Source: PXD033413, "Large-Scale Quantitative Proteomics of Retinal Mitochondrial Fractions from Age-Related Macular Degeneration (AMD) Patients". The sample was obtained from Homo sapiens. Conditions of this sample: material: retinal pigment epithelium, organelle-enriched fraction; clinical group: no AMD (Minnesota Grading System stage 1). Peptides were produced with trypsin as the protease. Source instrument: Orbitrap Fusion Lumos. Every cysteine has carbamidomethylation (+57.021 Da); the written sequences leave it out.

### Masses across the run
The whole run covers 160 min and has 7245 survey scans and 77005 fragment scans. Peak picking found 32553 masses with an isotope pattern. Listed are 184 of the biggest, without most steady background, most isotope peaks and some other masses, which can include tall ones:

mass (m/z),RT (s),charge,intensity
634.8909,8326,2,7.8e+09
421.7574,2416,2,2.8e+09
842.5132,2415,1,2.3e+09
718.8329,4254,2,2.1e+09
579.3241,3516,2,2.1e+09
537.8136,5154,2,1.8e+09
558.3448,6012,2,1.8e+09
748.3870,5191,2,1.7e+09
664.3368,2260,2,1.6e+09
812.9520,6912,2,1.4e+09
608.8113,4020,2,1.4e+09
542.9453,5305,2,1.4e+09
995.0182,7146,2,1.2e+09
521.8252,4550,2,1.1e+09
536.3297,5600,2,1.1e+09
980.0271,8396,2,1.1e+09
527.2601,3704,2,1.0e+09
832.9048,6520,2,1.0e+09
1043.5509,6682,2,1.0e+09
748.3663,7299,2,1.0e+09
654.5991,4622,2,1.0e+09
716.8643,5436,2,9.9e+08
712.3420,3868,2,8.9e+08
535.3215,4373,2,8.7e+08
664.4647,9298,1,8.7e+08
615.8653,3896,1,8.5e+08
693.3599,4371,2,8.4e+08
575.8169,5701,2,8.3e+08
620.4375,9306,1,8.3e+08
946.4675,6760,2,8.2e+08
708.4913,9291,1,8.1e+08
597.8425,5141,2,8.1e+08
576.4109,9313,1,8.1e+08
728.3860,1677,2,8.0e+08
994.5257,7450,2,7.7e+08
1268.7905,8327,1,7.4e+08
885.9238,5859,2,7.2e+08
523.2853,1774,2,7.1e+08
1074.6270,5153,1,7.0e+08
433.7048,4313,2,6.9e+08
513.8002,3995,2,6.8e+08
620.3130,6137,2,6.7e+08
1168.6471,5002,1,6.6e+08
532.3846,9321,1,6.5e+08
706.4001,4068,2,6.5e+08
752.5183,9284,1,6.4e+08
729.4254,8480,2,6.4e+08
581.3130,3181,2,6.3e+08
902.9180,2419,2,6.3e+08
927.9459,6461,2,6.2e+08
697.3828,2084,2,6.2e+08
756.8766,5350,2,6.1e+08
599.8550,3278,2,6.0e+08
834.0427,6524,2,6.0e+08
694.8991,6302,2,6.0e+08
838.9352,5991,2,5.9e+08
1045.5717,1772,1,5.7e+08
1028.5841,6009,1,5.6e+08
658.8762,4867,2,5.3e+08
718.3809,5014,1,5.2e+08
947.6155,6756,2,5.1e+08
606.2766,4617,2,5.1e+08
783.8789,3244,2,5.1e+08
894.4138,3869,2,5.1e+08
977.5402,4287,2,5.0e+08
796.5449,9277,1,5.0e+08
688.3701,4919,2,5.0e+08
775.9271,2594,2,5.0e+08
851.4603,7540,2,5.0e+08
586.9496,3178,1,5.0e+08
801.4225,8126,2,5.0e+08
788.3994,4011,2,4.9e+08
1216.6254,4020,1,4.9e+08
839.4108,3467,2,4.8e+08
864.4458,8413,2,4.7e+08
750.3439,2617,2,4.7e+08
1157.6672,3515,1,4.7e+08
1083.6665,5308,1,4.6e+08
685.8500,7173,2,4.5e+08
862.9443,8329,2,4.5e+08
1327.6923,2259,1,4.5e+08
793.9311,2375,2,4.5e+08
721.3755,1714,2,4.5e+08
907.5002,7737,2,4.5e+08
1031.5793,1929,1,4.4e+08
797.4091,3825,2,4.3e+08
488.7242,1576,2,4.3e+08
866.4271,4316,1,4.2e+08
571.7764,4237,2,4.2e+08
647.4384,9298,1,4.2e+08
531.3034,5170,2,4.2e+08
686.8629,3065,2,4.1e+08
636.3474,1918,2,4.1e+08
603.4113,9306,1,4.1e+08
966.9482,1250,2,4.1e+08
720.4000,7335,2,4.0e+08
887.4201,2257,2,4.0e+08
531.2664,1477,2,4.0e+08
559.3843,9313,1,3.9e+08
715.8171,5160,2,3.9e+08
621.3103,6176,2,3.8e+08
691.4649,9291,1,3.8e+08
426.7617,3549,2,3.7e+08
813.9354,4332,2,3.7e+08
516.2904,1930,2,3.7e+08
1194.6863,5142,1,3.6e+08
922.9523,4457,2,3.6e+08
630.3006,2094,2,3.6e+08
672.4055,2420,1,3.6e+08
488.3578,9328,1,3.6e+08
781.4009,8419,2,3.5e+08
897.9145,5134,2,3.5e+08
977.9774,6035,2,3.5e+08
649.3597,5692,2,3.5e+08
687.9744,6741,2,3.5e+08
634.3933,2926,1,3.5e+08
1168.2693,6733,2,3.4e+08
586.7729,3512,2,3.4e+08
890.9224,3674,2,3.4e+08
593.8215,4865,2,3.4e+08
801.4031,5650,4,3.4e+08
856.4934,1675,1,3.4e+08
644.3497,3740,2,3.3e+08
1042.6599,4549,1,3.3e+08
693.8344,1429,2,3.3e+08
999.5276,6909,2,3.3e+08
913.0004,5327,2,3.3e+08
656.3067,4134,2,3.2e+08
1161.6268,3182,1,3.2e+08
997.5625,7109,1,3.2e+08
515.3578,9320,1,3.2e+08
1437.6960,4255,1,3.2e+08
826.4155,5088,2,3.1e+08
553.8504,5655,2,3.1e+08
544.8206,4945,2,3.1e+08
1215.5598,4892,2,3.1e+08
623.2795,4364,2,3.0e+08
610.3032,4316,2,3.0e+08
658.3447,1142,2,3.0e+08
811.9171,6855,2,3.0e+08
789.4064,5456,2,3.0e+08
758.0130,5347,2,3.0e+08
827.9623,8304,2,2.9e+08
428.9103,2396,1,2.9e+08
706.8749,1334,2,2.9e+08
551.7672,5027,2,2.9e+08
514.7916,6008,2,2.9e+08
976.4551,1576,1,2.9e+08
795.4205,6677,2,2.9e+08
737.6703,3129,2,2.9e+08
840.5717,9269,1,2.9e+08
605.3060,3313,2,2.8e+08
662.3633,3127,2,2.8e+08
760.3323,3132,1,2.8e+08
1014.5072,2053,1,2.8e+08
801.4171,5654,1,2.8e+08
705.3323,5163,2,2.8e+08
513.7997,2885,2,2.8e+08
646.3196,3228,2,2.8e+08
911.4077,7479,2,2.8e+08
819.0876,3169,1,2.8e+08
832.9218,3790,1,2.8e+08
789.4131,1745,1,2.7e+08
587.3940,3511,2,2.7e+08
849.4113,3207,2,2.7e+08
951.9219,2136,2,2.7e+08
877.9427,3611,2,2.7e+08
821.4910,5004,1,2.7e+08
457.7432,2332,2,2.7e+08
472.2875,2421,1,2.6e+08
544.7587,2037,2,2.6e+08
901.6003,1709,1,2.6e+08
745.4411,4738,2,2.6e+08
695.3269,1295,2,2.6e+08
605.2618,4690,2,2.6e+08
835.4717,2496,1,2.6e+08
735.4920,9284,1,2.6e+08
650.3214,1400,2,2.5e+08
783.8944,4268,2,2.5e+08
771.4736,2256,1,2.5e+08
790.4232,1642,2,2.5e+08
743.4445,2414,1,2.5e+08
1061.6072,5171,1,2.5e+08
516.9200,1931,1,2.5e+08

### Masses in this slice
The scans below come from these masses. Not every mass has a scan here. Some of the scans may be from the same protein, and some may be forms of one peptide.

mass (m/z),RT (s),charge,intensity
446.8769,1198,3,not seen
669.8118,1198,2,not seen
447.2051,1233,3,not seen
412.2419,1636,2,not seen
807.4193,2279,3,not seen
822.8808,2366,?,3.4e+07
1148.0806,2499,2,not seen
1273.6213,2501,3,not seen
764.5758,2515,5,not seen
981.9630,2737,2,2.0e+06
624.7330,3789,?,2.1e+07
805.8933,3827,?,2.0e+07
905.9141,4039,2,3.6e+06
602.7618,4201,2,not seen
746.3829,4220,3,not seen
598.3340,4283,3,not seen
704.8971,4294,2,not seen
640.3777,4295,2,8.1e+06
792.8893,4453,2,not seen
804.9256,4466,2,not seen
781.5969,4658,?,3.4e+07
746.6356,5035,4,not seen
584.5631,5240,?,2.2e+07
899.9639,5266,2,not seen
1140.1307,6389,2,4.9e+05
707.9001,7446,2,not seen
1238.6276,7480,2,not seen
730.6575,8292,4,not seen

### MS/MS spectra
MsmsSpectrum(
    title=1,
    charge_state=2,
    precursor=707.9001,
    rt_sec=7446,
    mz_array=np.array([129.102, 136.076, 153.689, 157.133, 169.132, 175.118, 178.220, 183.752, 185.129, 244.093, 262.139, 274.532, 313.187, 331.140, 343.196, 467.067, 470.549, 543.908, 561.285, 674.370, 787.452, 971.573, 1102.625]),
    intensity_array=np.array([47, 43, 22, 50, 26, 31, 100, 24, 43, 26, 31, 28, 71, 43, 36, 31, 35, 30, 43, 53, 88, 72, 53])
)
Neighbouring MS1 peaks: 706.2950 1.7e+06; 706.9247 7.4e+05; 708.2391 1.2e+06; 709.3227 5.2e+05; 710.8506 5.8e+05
Potential peptides:
#1 LAQMAILLAEVDK, 99%
Fragment matches: 262.14: y2 | 561.29: y5 | 674.37: y6 | 787.45: y7 | 971.57: y9 | 1102.63: y10 | 185.13: b2 | 313.19: b3 | 129.10: y1-H2O | 343.20: y3-H2O | 157.13: a2 | 331.14: int AQM

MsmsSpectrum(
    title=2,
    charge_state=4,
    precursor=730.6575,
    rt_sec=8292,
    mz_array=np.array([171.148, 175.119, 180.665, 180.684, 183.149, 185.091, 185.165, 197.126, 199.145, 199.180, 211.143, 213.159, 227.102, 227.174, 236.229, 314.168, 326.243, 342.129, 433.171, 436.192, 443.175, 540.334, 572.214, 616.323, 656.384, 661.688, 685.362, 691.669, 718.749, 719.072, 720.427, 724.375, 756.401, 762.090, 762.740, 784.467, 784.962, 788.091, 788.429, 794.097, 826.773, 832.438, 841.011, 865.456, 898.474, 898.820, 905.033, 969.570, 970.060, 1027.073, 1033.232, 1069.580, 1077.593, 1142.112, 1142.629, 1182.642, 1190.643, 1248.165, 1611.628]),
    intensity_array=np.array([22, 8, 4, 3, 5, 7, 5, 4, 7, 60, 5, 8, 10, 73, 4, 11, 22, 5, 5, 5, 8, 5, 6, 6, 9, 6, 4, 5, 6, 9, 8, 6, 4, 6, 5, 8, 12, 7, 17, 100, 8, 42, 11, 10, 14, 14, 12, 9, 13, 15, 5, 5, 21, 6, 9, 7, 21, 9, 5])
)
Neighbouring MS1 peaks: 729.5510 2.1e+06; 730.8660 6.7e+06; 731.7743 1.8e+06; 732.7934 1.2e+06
Potential peptides:
#1 LLVVDPETDEQLQKLGVQVREELLR, 99%
Fragment matches: 175.12: y1 | 656.38: y11^2 | 720.43: y12^2 | 784.47: y13^2 | 841.01: y14^2 | 905.03: y15^2 | 969.57: y16^2 | 1027.07: y17^2 | 1077.59: y18^2 | 1142.11: y19^2 | 1190.64: y20^2 | 794.10: y20^3 | 1248.17: y21^2 | 832.44: y21^3 | 865.46: y22^3 | 898.47: y23^3 | 227.17: b2 | 326.24: b3 | 540.33: b5 | 199.18: a2 | 171.15: int VV-CO | 185.17: int LV-CO | 199.15: int VV | 213.16: int LV | 227.10: int PE | 314.17: int VVD | 342.13: int DPE | 443.18: int DPET | 572.21: int PETDE | 784.96: y13^2 iso1

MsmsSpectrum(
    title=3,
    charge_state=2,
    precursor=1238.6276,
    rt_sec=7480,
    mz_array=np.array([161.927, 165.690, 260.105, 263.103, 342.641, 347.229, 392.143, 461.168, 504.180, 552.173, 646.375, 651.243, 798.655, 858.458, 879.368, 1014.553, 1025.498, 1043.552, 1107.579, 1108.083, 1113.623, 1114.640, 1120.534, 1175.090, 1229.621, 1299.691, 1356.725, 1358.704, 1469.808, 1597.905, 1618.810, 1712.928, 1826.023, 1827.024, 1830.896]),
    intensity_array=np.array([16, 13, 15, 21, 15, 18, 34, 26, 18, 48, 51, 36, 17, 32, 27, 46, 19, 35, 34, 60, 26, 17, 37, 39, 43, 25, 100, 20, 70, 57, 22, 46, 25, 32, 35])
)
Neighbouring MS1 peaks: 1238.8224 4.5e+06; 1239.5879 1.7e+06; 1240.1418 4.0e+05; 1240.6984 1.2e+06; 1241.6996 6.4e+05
Potential peptides:
#1 FDECVLDKLGWVRPDLGELSK, 99%
Fragment matches: 347.23: y3 | 646.38: y6 | 858.46: y8 | 1014.55: y9 | 1113.62: y10 | 1299.69: y11 | 1356.73: y12 | 1469.81: y13 | 1597.91: y14 | 1712.93: y15 | 1826.02: y16 | 1107.58: y19^2 | 263.10: b2 | 392.14: b3 | 552.17: b4 | 651.24: b5 | 1120.53: b9 | 1618.81: b13 | 1830.90: b15 | 1229.62: precursor-H2O^2 | 260.11: int CV | 1108.08: y19^2 iso1 | 1827.02: y16 iso1

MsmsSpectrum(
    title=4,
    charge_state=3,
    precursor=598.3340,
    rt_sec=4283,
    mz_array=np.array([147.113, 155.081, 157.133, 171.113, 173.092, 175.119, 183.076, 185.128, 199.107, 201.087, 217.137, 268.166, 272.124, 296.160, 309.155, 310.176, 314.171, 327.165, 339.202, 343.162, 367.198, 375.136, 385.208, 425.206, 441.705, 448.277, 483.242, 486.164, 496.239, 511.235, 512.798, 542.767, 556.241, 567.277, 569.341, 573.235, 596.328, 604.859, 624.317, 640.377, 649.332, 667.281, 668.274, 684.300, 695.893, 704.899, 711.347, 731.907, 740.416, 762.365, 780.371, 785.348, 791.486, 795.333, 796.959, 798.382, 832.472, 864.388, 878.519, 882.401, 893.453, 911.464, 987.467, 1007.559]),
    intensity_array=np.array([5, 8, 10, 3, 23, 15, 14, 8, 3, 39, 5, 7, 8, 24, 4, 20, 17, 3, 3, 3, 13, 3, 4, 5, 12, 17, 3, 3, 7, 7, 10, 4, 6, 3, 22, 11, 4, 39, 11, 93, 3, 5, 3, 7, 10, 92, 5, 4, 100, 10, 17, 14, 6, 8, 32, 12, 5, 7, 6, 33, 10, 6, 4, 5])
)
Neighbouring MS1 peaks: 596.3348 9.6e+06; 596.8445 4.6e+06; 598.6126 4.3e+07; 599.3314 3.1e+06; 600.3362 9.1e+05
Potential peptides:
#1 EALAEAALESPRPALVR, 99%
Fragment matches: 175.12: y1 | 448.28: y8^2 | 512.80: y9^2 | 569.34: y10^2 | 604.86: y11^2 | 640.38: y12^2 | 704.90: y13^2 | 740.42: y14^2 | 796.96: y15^2 | 832.47: y16^2 | 201.09: b2 | 314.17: b3 | 385.21: b4 | 791.49: y7-NH3 | 878.52: y8-NH3 | 1007.56: y9-NH3 | 695.89: y13-H2O^2 | 731.91: y14-NH3^2 | 183.08: b2-H2O | 296.16: b3-H2O | 367.20: b4-H2O | 496.24: b5-H2O | 567.28: b6-H2O | 173.09: a2 | 157.13: int AL-CO | 185.13: int AL | 272.12: int AEA | 343.16: int AEAA

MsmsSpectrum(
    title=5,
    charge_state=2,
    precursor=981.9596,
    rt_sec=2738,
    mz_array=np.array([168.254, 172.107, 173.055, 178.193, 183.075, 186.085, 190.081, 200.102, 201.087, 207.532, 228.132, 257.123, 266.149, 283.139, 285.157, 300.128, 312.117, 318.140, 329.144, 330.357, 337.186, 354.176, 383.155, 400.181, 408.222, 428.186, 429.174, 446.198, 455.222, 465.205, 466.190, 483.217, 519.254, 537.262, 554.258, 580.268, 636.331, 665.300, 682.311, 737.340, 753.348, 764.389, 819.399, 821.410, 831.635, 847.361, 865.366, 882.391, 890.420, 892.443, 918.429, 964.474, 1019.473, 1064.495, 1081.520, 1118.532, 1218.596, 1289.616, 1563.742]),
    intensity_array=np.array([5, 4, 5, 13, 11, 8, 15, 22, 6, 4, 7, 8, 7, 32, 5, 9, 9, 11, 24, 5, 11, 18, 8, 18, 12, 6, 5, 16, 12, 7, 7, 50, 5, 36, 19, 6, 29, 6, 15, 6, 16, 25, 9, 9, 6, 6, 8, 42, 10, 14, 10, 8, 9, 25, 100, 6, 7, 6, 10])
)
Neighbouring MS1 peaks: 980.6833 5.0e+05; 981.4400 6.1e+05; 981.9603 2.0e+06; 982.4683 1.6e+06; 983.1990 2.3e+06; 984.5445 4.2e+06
Potential peptides:
#1 AQEAPGQAEPPAAAEVQGAGN, 99%
Fragment matches: 190.08: y2 | 318.14: y4 | 446.20: y5 | 1081.52: y12 | 1563.74: y17 | 200.10: b2 | 329.14: b3 | 400.18: b4 | 554.26: b6 | 682.31: b7 | 753.35: b8 | 882.39: b9 | 1289.62: b14 | 173.06: y2-NH3 | 300.13: y4-H2O | 429.17: y5-NH3 | 1064.50: y12-NH3 | 183.08: b2-NH3 | 312.12: b3-NH3 | 383.16: b4-NH3 | 865.37: b9-NH3 | 172.11: a2 | 186.09: int GQ | 201.09: int EA | 228.13: int VQ | 257.12: int GQA | 266.15: int PPA | 283.14: int PGQ | 285.16: int VQG | 337.19: int PPAA | 354.18: int APGQ | 408.22: int PPAAA | 483.22: int PGQAE | 537.26: int PPAAAE | 580.27: int PGQAEP

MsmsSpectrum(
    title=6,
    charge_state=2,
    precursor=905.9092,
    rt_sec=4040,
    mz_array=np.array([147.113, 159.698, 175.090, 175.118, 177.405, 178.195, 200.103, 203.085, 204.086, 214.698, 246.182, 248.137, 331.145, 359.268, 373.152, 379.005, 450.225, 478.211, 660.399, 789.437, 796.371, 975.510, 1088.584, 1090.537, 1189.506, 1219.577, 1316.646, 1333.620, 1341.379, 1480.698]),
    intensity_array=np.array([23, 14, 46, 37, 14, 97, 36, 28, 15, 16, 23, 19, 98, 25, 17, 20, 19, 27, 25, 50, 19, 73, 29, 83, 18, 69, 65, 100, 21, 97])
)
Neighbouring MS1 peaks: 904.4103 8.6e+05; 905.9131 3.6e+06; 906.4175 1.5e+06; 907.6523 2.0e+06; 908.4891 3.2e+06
Potential peptides:
#1 MAQFNEDGEEATELVK, 99%
Fragment matches: 147.11: y1 | 246.18: y2 | 359.27: y3 | 660.40: y6 | 789.44: y7 | 975.51: y9 | 1090.54: y10 | 1219.58: y11 | 1333.62: y12 | 1480.70: y13 | 203.09: b2 | 331.15: b3 | 478.21: b4 | 796.37: y14-NH3^2 | 175.09: a2 | 200.10: int AQ

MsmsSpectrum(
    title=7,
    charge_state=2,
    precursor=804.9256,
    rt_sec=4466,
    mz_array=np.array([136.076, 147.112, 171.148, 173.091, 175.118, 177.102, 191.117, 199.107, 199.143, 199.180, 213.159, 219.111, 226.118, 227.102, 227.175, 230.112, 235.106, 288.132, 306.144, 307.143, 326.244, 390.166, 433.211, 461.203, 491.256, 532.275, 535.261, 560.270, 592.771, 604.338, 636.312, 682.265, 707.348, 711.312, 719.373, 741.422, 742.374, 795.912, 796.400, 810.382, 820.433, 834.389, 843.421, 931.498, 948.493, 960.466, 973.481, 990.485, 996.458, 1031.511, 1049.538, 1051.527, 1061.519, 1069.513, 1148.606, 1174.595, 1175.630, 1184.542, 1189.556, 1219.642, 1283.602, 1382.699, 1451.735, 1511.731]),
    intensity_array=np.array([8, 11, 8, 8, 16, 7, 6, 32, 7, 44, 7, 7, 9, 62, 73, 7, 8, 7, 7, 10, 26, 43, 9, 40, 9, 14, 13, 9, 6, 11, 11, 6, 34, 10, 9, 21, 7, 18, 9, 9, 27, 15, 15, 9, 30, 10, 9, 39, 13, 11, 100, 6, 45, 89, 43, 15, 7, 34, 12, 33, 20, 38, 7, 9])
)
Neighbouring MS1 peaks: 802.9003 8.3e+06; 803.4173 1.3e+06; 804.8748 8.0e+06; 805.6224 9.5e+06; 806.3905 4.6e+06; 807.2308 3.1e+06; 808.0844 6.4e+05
Compared with scan 2, this peptide measures about 1310.76 Da lighter. Shared peaks include that scan's b2 and b3. Shifted by that mass, divided by the ion's charge: scan 2's y20^2 to 535.26 (y9^2 here), y21^2 to 592.77 (y10^2 here).
Potential peptides:
#1 LLVVDPETD(-h2o)EQLQK, 70%
#2 LLVVDPETDE(-h2o)QLQK, 10%
These differ only in where the modification sits.
Fragment matches (top candidate): 147.11: y1 | 742.37: y6 | 843.42: y7 | 1069.51: y9 | 535.26: y9^2 | 1184.54: y10 | 592.77: y10^2 | 1283.60: y11 | 227.18: b2 | 326.24: b3 | 199.18: a2 | 795.91: precursor-H2O^2 | 682.27: int PETD(-h2o)EQ

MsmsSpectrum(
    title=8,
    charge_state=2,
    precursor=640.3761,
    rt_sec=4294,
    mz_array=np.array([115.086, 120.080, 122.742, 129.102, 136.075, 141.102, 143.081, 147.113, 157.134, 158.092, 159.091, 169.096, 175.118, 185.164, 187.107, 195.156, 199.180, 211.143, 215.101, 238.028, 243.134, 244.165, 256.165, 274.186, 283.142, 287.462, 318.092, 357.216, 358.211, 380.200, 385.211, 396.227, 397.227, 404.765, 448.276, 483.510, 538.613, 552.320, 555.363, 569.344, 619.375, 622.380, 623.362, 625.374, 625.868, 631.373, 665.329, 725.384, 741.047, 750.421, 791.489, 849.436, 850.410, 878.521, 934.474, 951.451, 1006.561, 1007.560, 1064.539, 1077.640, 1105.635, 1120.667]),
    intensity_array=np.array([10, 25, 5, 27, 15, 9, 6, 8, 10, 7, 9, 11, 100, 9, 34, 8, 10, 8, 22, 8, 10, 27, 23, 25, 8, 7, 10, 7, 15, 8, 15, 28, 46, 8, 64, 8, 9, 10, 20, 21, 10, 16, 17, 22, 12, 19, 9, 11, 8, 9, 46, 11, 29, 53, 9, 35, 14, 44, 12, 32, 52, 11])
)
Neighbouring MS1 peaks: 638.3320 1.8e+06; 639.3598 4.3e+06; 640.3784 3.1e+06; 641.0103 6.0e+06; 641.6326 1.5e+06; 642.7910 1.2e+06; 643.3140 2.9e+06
Relative to scan 4, this peptide measures about 513.24 Da lighter. Shared peaks include that scan's y1, y8^2 and y10^2.
Potential peptides:
#1 AALESPRPALVR, 99%
Fragment matches: 175.12: y1 | 274.19: y2 | 555.36: y5 | 404.77: y7^2 | 448.28: y8^2 | 569.34: y10^2 | 143.08: b2 | 256.17: b3 | 385.21: b4 | 725.38: b7 | 1006.56: b10 | 1105.64: b11 | 158.09: y1-NH3 | 791.49: y7-NH3 | 878.52: y8-NH3 | 1007.56: y9-NH3 | 1120.67: y10-NH3 | 115.09: a2 | 1077.64: a11 | 631.37: precursor-H2O^2 | 141.10: int PA-CO | 169.10: int PA | 243.13: int LE

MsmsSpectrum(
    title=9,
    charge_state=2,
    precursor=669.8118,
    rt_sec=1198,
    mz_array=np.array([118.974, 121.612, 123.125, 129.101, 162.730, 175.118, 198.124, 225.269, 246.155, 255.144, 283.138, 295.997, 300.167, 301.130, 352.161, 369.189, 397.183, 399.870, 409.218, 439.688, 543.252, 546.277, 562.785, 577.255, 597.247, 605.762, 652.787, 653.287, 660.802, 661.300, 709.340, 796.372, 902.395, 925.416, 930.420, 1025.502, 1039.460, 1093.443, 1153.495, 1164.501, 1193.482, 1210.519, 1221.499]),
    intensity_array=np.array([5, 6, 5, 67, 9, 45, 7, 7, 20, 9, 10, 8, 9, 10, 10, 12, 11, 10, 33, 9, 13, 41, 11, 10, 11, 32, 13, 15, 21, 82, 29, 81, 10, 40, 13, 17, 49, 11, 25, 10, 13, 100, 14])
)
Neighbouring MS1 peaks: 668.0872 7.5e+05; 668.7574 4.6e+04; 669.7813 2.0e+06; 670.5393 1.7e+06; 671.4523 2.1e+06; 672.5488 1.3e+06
Potential peptides:
#1 KGNNESYHYAR, 99%
Fragment matches: 175.12: y1 | 246.16: y2 | 409.22: y3 | 546.28: y4 | 709.34: y5 | 796.37: y6 | 925.42: y7 | 1039.46: y8 | 1153.50: y9 | 577.26: y9^2 | 1210.52: y10 | 605.76: y10^2 | 300.17: b3 | 543.25: b5 | 397.18: b7^2 | 1164.50: b10 | 1193.48: y10-NH3 | 597.25: y10-NH3^2 | 283.14: b3-NH3 | 660.80: precursor-H2O^2 | 661.30: precursor-NH3^2 | 301.13: int YH

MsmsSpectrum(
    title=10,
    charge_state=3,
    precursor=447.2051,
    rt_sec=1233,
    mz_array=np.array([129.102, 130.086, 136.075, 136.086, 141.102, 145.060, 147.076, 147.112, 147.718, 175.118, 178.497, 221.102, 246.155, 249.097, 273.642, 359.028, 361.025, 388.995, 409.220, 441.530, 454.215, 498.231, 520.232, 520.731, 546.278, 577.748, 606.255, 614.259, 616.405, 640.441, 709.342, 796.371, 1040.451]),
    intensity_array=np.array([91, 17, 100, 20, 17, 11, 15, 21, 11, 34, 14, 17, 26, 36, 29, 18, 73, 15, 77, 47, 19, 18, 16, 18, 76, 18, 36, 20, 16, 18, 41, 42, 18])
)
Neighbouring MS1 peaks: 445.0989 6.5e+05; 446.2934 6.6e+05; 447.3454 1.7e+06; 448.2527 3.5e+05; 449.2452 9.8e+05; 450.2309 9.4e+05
Relative to scan 9, this peptide measures about 0.98 Da heavier. Shared peaks include scan 9's y1, y2, y3, y4, y5 and y6. Shifted by that mass, divided by the ion's charge: scan 9's y9^2 to 577.75, y10^2 to 606.26.
Potential peptides:
#1 KGN(deam)NESYHYAR, 60%
#2 KGNN(deam)ESYHYAR, 40%
These differ only in where the modification sits.
Fragment matches (top candidate): 175.12: y1 | 246.16: y2 | 409.22: y3 | 546.28: y4 | 273.64: y4^2 | 709.34: y5 | 796.37: y6 | 520.23: y8^2 | 577.75: y9^2 | 606.26: y10^2 | 441.53: precursor-NH3^3 | 136.08: imm Y | 520.73: y8^2 iso1

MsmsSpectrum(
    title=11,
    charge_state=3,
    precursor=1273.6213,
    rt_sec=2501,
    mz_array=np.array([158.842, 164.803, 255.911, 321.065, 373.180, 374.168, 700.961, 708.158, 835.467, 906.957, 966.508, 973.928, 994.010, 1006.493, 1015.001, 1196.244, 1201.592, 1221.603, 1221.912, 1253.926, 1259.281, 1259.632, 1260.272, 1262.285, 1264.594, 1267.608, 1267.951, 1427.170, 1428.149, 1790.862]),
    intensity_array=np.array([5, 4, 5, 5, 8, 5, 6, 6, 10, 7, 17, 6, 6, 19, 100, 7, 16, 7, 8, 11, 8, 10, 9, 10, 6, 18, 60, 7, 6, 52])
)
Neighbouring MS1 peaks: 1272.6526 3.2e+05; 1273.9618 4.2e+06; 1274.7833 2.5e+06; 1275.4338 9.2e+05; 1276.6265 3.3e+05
Potential peptides:
#1 TDRPLPENPYHSRPRPDPSPEIEGDLQPATHGSR, 60%
Fragment matches: 966.51: y9 | 1267.61: y12 | 1790.86: y17 | 1201.59: y32^3 | 373.18: b3 | 1015.00: b17^2 | 1427.17: b25^2 | 1006.49: b17-NH3^2 | 1267.95: precursor-NH3^3

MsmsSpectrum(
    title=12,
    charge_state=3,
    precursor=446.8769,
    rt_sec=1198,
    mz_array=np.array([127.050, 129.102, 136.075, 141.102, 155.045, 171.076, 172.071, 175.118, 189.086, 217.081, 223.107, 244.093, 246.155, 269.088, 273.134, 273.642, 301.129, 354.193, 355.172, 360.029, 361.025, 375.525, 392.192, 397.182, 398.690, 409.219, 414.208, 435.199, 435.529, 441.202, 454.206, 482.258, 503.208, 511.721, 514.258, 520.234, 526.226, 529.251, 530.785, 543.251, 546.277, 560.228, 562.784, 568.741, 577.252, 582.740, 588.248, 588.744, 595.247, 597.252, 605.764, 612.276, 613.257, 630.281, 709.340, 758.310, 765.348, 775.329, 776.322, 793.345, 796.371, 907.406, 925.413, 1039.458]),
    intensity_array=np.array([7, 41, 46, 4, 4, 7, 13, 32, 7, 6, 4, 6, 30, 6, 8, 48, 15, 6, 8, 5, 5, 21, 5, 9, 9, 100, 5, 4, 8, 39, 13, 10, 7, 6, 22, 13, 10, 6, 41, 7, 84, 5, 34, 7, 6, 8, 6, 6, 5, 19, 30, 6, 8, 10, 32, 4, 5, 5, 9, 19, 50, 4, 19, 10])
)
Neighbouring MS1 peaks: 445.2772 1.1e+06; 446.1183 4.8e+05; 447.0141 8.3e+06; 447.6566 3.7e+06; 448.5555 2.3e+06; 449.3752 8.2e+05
Same neutral mass as scan 9, in a different charge state and at about the same time. The peaks in common include scan 9's y3, y4, y5, y6, y7, y8, y9^2 and y10^2.
Potential peptides:
#1 KGNNESYHYAR, 99%
Fragment matches: 175.12: y1 | 246.16: y2 | 409.22: y3 | 546.28: y4 | 273.64: y4^2 | 709.34: y5 | 355.17: y5^2 | 796.37: y6 | 398.69: y6^2 | 925.41: y7 | 1039.46: y8 | 520.23: y8^2 | 577.25: y9^2 | 605.76: y10^2 | 414.21: b4 | 543.25: b5 | 630.28: b6 | 793.35: b7 | 392.19: y3-NH3 | 529.25: y4-NH3 | 907.41: y7-H2O | 454.21: y7-H2O^2 | 511.72: y8-NH3^2 | 568.74: y9-NH3^2 | 597.25: y10-NH3^2 | 526.23: b5-NH3 | 612.28: b6-H2O | 613.26: b6-NH3 | 775.33: b7-H2O | 776.32: b7-NH3 | 765.35: a7 | 441.20: precursor-NH3^3 | 172.07: int GN | 189.09: int ES-CO | 217.08: int ES | 244.09: int NE | 273.13: int YH-CO | 301.13: int YH | 136.08: imm Y

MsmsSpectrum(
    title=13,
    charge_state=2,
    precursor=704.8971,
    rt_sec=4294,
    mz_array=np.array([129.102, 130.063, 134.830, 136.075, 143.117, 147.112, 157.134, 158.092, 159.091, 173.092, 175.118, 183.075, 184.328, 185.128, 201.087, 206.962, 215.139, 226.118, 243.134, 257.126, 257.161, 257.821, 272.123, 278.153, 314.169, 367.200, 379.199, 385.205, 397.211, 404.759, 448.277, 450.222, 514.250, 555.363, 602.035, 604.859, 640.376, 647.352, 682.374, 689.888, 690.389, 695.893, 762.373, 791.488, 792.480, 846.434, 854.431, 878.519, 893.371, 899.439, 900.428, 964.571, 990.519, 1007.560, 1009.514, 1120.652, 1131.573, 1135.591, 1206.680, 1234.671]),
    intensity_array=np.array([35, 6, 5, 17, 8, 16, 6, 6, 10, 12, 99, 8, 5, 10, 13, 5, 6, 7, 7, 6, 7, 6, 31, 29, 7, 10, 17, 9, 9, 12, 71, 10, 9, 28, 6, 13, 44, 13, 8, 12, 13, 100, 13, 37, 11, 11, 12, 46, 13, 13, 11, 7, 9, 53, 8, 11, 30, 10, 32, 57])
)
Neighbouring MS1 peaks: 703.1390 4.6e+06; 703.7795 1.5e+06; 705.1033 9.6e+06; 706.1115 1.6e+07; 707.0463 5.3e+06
Relative to scan 8, the neutral mass is about 129.04 Da heavier. The peaks in common include that scan's y1, y5, y7^2 and y8^2. Moved by the same mass: scan 8's b2 to 272.12 (b3 here), b3 to 385.21 (b4 here), b4 to 514.25 (b5 here), b7 to 854.43 (b8 here), b10 to 1135.59 (b11 here).
Potential peptides:
#1 EAALESPRPALVR, 99%
Fragment matches: 175.12: y1 | 555.36: y5 | 404.76: y7^2 | 448.28: y8^2 | 604.86: y11^2 | 640.38: y12^2 | 201.09: b2 | 272.12: b3 | 385.21: b4 | 514.25: b5 | 854.43: b8 | 1135.59: b11 | 1234.67: b12 | 158.09: y1-NH3 | 257.16: y2-NH3 | 791.49: y7-NH3 | 878.52: y8-NH3 | 1007.56: y9-NH3 | 1120.65: y10-NH3 | 183.08: b2-H2O | 367.20: b4-H2O | 173.09: a2 | 1206.68: a12 | 695.89: precursor-H2O^2 | 157.13: int AL-CO | 185.13: int AL | 215.14: int LE-CO | 243.13: int LE | 314.17: int ALE

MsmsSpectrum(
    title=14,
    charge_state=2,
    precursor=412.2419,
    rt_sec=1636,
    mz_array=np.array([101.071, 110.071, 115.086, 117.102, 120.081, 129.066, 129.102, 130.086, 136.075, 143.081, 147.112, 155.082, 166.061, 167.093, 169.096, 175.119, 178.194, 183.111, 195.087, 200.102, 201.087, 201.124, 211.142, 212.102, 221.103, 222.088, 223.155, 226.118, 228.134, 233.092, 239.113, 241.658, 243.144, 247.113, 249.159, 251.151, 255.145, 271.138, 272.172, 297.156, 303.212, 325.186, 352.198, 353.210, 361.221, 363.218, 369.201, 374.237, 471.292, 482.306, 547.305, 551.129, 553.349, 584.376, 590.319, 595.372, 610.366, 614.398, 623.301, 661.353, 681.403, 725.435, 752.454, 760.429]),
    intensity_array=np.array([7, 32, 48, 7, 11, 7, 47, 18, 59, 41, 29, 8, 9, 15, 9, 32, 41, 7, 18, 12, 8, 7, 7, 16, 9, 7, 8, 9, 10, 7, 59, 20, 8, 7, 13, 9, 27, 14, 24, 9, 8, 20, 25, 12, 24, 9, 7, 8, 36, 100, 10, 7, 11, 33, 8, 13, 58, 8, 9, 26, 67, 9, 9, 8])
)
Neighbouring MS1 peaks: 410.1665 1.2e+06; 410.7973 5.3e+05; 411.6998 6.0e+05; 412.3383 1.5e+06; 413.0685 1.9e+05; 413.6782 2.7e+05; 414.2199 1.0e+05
Potential peptides:
#1 AAAGAPLPR, 99%
Fragment matches: 175.12: y1 | 272.17: y2 | 482.31: y4 | 241.66: y4^2 | 553.35: y5 | 610.37: y6 | 681.40: y7 | 143.08: b2 | 271.14: b4 | 255.15: y2-NH3 | 115.09: a2 | 243.14: a4 | 200.10: int AAG | 226.12: int GAP | 297.16: int AGAP

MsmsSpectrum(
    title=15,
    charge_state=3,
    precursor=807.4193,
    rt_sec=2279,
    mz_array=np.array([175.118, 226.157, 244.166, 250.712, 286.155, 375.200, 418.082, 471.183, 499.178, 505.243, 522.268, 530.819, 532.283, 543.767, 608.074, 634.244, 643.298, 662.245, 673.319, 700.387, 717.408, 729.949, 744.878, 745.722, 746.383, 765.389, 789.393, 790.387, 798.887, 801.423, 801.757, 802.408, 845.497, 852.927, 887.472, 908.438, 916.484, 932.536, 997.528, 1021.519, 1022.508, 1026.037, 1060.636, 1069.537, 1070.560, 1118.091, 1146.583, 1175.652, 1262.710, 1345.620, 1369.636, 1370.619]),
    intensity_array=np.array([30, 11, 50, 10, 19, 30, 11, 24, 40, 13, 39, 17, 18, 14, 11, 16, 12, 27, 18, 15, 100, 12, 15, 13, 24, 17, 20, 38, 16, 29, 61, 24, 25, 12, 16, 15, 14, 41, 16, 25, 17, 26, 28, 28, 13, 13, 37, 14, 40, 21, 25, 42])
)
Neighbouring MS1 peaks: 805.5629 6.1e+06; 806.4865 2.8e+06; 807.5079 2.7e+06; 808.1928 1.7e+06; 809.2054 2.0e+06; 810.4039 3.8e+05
Potential peptides:
#1 KGPSGYGFNLHSDKSKPGQFIR, 99%
Fragment matches: 175.12: y1 | 717.41: y6 | 845.50: y7 | 932.54: y8 | 1060.64: y9 | 530.82: y9^2 | 1175.65: y10 | 1262.71: y11 | 700.39: y12^2 | 887.47: y15^2 | 997.53: y17^2 | 1026.04: y18^2 | 1069.54: y19^2 | 1118.09: y20^2 | 745.72: y20^3 | 1146.58: y21^2 | 908.44: b9 | 1021.52: b10 | 744.88: b14^2 | 801.42: precursor-H2O^3 | 801.76: precursor-NH3^3 | 226.16: int KP

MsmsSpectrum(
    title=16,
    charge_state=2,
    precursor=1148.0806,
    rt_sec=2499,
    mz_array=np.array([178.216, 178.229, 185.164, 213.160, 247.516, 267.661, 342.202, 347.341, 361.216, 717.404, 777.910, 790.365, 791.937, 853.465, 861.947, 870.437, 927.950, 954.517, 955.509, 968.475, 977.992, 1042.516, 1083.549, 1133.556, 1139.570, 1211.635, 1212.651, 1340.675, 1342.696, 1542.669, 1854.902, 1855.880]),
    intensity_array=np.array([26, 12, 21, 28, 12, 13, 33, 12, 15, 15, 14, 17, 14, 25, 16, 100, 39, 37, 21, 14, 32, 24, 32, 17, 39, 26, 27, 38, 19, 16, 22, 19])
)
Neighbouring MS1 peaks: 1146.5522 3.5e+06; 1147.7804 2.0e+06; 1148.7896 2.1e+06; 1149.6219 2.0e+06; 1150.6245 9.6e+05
Potential peptides:
#1 LVEVN(deam)GENVEKETHQQVVSR, 35%
Fragment matches: 361.22: y3 | 853.47: y7 | 954.52: y8 | 1083.55: y9 | 1211.64: y10 | 1340.68: y11 | 870.44: y15^2 | 1854.90: y16 | 927.95: y16^2 | 213.16: b2 | 342.20: b3 | 968.48: y17-H2O^2 | 185.16: a2 | 1139.57: precursor-NH3^2

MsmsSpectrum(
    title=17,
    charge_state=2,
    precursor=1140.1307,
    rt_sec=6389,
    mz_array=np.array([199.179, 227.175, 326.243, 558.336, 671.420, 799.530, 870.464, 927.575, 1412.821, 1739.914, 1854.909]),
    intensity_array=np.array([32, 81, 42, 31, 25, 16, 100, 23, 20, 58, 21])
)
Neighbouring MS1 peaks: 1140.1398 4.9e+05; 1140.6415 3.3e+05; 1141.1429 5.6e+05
Relative to scan 2, the neutral mass is about 640.35 Da lighter. Recurring here: that scan's b2 and b3. Shifted by that mass, divided by the ion's charge: that scan's y20^2 to 870.46 (y15^2 here).
Potential peptides:
#1 LLVVDPETDEQLQKLGVQVR, 90%
Fragment matches: 558.34: y5 | 671.42: y6 | 927.58: y8 | 1739.91: y15 | 870.46: y15^2 | 227.18: b2 | 326.24: b3 | 199.18: a2

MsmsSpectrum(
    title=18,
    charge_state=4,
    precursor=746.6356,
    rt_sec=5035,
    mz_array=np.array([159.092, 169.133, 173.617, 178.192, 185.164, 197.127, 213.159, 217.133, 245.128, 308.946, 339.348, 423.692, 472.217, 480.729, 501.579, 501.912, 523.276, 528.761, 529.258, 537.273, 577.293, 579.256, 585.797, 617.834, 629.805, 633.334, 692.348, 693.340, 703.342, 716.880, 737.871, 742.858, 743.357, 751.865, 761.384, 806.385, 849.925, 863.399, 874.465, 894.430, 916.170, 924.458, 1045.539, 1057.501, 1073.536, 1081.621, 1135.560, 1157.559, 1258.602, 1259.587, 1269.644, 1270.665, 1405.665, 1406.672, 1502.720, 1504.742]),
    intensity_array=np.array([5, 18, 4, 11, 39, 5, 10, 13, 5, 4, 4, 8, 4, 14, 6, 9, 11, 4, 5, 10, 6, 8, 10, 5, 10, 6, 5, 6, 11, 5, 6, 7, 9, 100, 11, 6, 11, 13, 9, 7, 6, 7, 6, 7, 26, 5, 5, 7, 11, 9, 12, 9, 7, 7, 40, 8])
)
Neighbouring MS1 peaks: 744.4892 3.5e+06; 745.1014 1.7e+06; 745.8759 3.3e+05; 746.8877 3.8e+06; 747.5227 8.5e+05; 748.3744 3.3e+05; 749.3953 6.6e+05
Potential peptides:
#1 VIPSQEHLNGPLPVPFTN(-nh3)GEIQKENSR, 35%
Fragment matches: 633.33: y5 | 761.38: y6 | 874.47: y7 | 1157.56: y10 | 1258.60: y11 | 629.81: y11^2 | 1405.67: y12 | 703.34: y12^2 | 1502.72: y13 | 751.87: y13^2 | 501.58: y13^3 | 849.93: y15^2 | 924.46: y25^3 | 213.16: b2 | 245.13: y2-NH3 | 742.86: y13-H2O^2 | 743.36: y13-NH3^2 | 185.16: a2 | 169.13: int PV-CO | 197.13: int PV | 501.91: y13^3 iso1 | 1406.67: y12 iso1

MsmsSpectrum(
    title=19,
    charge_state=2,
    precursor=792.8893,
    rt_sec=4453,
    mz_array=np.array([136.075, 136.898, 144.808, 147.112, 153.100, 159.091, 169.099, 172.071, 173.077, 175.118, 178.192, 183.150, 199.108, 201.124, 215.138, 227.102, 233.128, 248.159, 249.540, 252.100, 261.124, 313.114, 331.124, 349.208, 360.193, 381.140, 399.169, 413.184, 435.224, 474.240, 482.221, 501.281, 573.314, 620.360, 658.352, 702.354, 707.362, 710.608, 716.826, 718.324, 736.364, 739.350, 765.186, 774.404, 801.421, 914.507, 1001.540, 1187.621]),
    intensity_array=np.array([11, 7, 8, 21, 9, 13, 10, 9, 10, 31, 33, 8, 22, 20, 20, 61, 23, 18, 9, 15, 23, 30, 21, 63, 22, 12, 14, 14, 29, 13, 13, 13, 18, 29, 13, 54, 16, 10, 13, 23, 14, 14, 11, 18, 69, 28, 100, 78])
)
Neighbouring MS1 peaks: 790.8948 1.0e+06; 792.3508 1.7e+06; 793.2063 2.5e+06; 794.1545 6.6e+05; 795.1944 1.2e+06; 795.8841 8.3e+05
Potential peptides:
#1 GNPEWSLVEVNGQR, 99%
Fragment matches: 175.12: y1 | 360.19: y3 | 474.24: y4 | 573.31: y5 | 702.35: y6 | 801.42: y7 | 914.51: y8 | 1001.54: y9 | 501.28: y9^2 | 1187.62: y10 | 707.36: y12^2 | 172.07: b2 | 252.10: b3-NH3 | 381.14: b4-NH3 | 199.11: int PE-CO | 201.12: int SL | 227.10: int PE | 413.18: int PEW | 159.09: imm W

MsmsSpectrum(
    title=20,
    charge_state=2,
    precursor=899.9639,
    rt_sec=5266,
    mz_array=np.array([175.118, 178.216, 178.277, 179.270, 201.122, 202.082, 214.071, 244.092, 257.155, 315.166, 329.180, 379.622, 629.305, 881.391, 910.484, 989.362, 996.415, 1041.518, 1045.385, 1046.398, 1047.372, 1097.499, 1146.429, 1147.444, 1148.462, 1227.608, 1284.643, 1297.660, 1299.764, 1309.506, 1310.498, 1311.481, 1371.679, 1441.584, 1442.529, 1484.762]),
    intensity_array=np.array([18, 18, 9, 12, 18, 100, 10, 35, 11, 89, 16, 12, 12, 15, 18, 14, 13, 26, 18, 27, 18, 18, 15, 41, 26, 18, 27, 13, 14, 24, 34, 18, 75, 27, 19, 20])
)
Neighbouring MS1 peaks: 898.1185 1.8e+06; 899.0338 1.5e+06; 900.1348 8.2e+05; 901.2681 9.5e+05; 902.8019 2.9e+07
Potential peptides:
#1 SNLISGSVMYIEEKTK, 90%
Fragment matches: 910.48: y7 | 1041.52: y8 | 1284.64: y11 | 1371.68: y12 | 1484.76: y13 | 202.08: b2 | 315.17: b3 | 201.12: int IS

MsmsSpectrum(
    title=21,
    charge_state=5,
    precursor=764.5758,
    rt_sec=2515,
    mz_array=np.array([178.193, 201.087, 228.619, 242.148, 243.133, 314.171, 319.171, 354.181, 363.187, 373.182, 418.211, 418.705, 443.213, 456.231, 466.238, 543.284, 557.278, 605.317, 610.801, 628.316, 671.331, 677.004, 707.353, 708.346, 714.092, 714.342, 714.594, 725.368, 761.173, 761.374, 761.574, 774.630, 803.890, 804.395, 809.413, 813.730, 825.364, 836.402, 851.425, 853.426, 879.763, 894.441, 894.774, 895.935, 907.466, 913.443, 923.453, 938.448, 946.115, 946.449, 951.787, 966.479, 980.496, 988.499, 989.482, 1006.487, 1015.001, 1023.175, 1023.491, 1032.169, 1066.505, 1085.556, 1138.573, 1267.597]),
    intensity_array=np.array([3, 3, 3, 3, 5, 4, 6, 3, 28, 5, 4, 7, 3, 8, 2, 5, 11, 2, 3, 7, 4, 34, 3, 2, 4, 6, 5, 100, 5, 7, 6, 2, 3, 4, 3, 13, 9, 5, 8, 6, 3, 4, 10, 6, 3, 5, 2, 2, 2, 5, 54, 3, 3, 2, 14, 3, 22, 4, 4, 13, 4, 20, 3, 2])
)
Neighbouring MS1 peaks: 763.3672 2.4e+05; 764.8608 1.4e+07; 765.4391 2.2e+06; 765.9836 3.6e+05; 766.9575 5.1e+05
Potential peptides:
#1 TDRPLPENPYHSRPRPDPSPEIEGDLQPATHGSR, 90%
Fragment matches: 319.17: y3 | 456.23: y4 | 228.62: y4^2 | 557.28: y5 | 628.32: y6 | 725.37: y7 | 363.19: y7^2 | 853.43: y8 | 1267.60: y12 | 803.89: y15^2 | 895.94: y17^2 | 373.18: b3 | 809.41: b7 | 923.45: b8 | 1015.00: b17^2 | 677.00: b17^3 | 813.73: b21^3 | 851.43: b22^3 | 894.44: b23^3 | 913.44: b24^3 | 951.79: b25^3 | 989.48: b26^3 | 1032.17: b27^3 | 707.35: y7-H2O | 708.35: y7-NH3 | 354.18: y7-H2O^2 | 836.40: y8-NH3 | 418.21: y8-H2O^2 | 418.71: y8-NH3^2 | 1006.49: b17-NH3^2 | 761.17: precursor-NH3^5 | 242.15: int LQ | 243.13: int EI | 466.24: int PRPD | 761.37: precursor-NH3^5 iso1 | 761.57: precursor-NH3^5 iso2 | 804.40: y15^2 iso1 | 894.77: b23^3 iso1

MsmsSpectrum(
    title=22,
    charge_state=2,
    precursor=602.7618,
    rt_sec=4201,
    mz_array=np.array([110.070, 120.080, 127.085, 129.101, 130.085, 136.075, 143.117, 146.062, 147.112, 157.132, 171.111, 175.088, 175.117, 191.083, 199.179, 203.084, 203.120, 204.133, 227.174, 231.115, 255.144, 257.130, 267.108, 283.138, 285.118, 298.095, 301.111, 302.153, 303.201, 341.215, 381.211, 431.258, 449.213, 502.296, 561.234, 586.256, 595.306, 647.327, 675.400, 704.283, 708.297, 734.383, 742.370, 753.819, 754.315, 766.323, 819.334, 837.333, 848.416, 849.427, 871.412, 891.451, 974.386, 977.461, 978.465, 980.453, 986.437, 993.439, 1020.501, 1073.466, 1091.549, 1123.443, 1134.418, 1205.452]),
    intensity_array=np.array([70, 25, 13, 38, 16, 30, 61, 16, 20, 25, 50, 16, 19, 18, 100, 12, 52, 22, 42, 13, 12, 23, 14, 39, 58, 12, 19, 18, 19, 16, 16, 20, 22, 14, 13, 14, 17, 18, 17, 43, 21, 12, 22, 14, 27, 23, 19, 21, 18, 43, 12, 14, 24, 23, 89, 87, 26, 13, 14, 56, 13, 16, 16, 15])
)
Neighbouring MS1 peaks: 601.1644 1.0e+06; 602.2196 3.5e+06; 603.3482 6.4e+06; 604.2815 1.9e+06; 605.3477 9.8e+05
Potential peptides:
#1 MSDEFVDSFK, 90%
Fragment matches: 147.11: y1 | 381.21: y3 | 595.31: y5 | 742.37: y6 | 871.41: y7 | 986.44: y8 | 1073.47: y9 | 129.10: y1-H2O | 130.09: y1-NH3 | 191.08: a2 | 120.08: imm F
Likely also present: LLENMTEVVR (2+, m/z 602.32): 175.12: y1 | 227.17: b2 | 502.30: y4 | 734.38: y6 | 848.42: y7 | 977.46: y8

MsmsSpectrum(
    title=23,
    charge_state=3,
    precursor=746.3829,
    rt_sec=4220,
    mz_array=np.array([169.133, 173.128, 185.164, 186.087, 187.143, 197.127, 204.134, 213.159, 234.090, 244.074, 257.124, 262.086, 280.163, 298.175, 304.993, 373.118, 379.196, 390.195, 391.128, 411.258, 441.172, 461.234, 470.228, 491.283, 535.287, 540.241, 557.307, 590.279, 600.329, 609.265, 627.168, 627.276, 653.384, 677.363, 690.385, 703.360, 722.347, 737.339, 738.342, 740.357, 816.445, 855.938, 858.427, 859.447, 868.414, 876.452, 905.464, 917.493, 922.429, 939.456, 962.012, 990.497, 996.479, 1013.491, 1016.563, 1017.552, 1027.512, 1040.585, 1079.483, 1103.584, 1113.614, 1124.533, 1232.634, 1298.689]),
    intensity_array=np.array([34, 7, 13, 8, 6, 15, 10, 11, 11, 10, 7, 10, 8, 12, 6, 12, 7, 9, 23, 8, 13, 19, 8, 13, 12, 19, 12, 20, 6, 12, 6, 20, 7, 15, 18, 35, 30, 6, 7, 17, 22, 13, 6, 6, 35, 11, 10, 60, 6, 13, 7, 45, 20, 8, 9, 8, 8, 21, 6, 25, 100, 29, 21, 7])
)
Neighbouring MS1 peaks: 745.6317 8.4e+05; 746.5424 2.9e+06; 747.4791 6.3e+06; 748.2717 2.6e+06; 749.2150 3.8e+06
Potential peptides:
#1 SSHEVSLQAGQPVTILEAQDK, 99%
Fragment matches: 390.20: y3 | 461.23: y4 | 590.28: y5 | 703.36: y6 | 816.45: y7 | 917.49: y8 | 1016.56: y9 | 1113.61: y10 | 557.31: y10^2 | 1298.69: y12 | 441.17: b4 | 540.24: b5 | 627.28: b6 | 740.36: b7 | 868.41: b8 | 939.46: b9 | 470.23: b9^2 | 996.48: b10 | 1124.53: b11 | 609.27: b6-H2O | 722.35: b7-H2O | 922.43: b9-NH3 | 169.13: int PV-CO | 186.09: int GQ | 197.13: int PV | 257.12: int QAG | 280.16: int PVT-H2O | 298.18: int PVT | 411.26: int PVTI | 653.38: int PVTILE

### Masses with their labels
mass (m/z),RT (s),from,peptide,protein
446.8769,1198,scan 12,KGNNESYHYAR,GBE1
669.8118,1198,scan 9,KGNNESYHYAR,GBE1
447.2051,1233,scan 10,KGN(deam)NESYHYAR (site uncertain),GBE1
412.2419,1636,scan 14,AAAGAPLPR,NHERF1
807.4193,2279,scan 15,KGPSGYGFNLHSDKSKPGQFIR,NHERF1
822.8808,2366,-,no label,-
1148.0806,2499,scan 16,LVEVN(deam)GENVEKETHQQVVSR (only a guess),"NHERF1, if the peptide is right"
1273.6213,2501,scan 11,TDRPLPENPYHSRPRPDPSPEIEGDLQPATHGSR (uncertain),"NDUFA8, if the peptide is right"
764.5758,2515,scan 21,TDRPLPENPYHSRPRPDPSPEIEGDLQPATHGSR,NDUFA8
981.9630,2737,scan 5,AQEAPGQAEPPAAAEVQGAGN,NHERF1
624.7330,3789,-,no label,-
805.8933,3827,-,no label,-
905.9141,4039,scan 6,MAQFNEDGEEATELVK,PITPNM2
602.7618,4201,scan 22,MSDEFVDSFK,BAD
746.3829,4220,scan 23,SSHEVSLQAGQPVTILEAQDK,ARHGEF37
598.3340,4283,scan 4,EALAEAALESPRPALVR,NHERF1
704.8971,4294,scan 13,EAALESPRPALVR,NHERF1
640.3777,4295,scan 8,AALESPRPALVR,NHERF1
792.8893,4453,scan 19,GNPEWSLVEVNGQR,ARHGEF37
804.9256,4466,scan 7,LLVVDPETD(-h2o)EQLQK (uncertain),"NHERF1, if the peptide is right"
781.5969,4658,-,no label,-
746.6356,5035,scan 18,VIPSQEHLNGPLPVPFTN(-nh3)GEIQKENSR (only a guess),"NHERF1, if the peptide is right"
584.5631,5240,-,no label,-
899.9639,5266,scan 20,SNLISGSVMYIEEKTK,PCYOX1
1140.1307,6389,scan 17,LLVVDPETDEQLQKLGVQVR,NHERF1
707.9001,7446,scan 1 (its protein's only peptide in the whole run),LAQMAILLAEVDK,ANGEL1 (rests on one peptide)
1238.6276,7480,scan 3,FDECVLDKLGWVRPDLGELSK,NDUFA8
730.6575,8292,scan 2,LLVVDPETDEQLQKLGVQVREELLR,NHERF1

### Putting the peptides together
- Scans 2, 4, 5, 8, 13, 14, 15 and 17: 8 peptides of Na(+)/H(+) exchange regulatory cofactor NHE-RF1 (NHERF1, O14745). These scans cover residues 5-13, 88-133, 159-180 and 271-287 of its 358 residues. Scans 7, 16 and 18 may belong here too.
- Scans 3 and 21: 2 peptides of NADH dehydrogenase [ubiquinone] 1 alpha subcomplex subunit 8 (NDUFA8, P51970). These scans cover residues 107-127 and 133-166 of its 172 residues. Scan 11 may belong here too.
- Scans 19 and 23: 2 peptides of Rho guanine nucleotide exchange factor 37 (ARHGEF37, A1IGU5). These scans cover residues 617-637 and 639-652 of its 675 residues.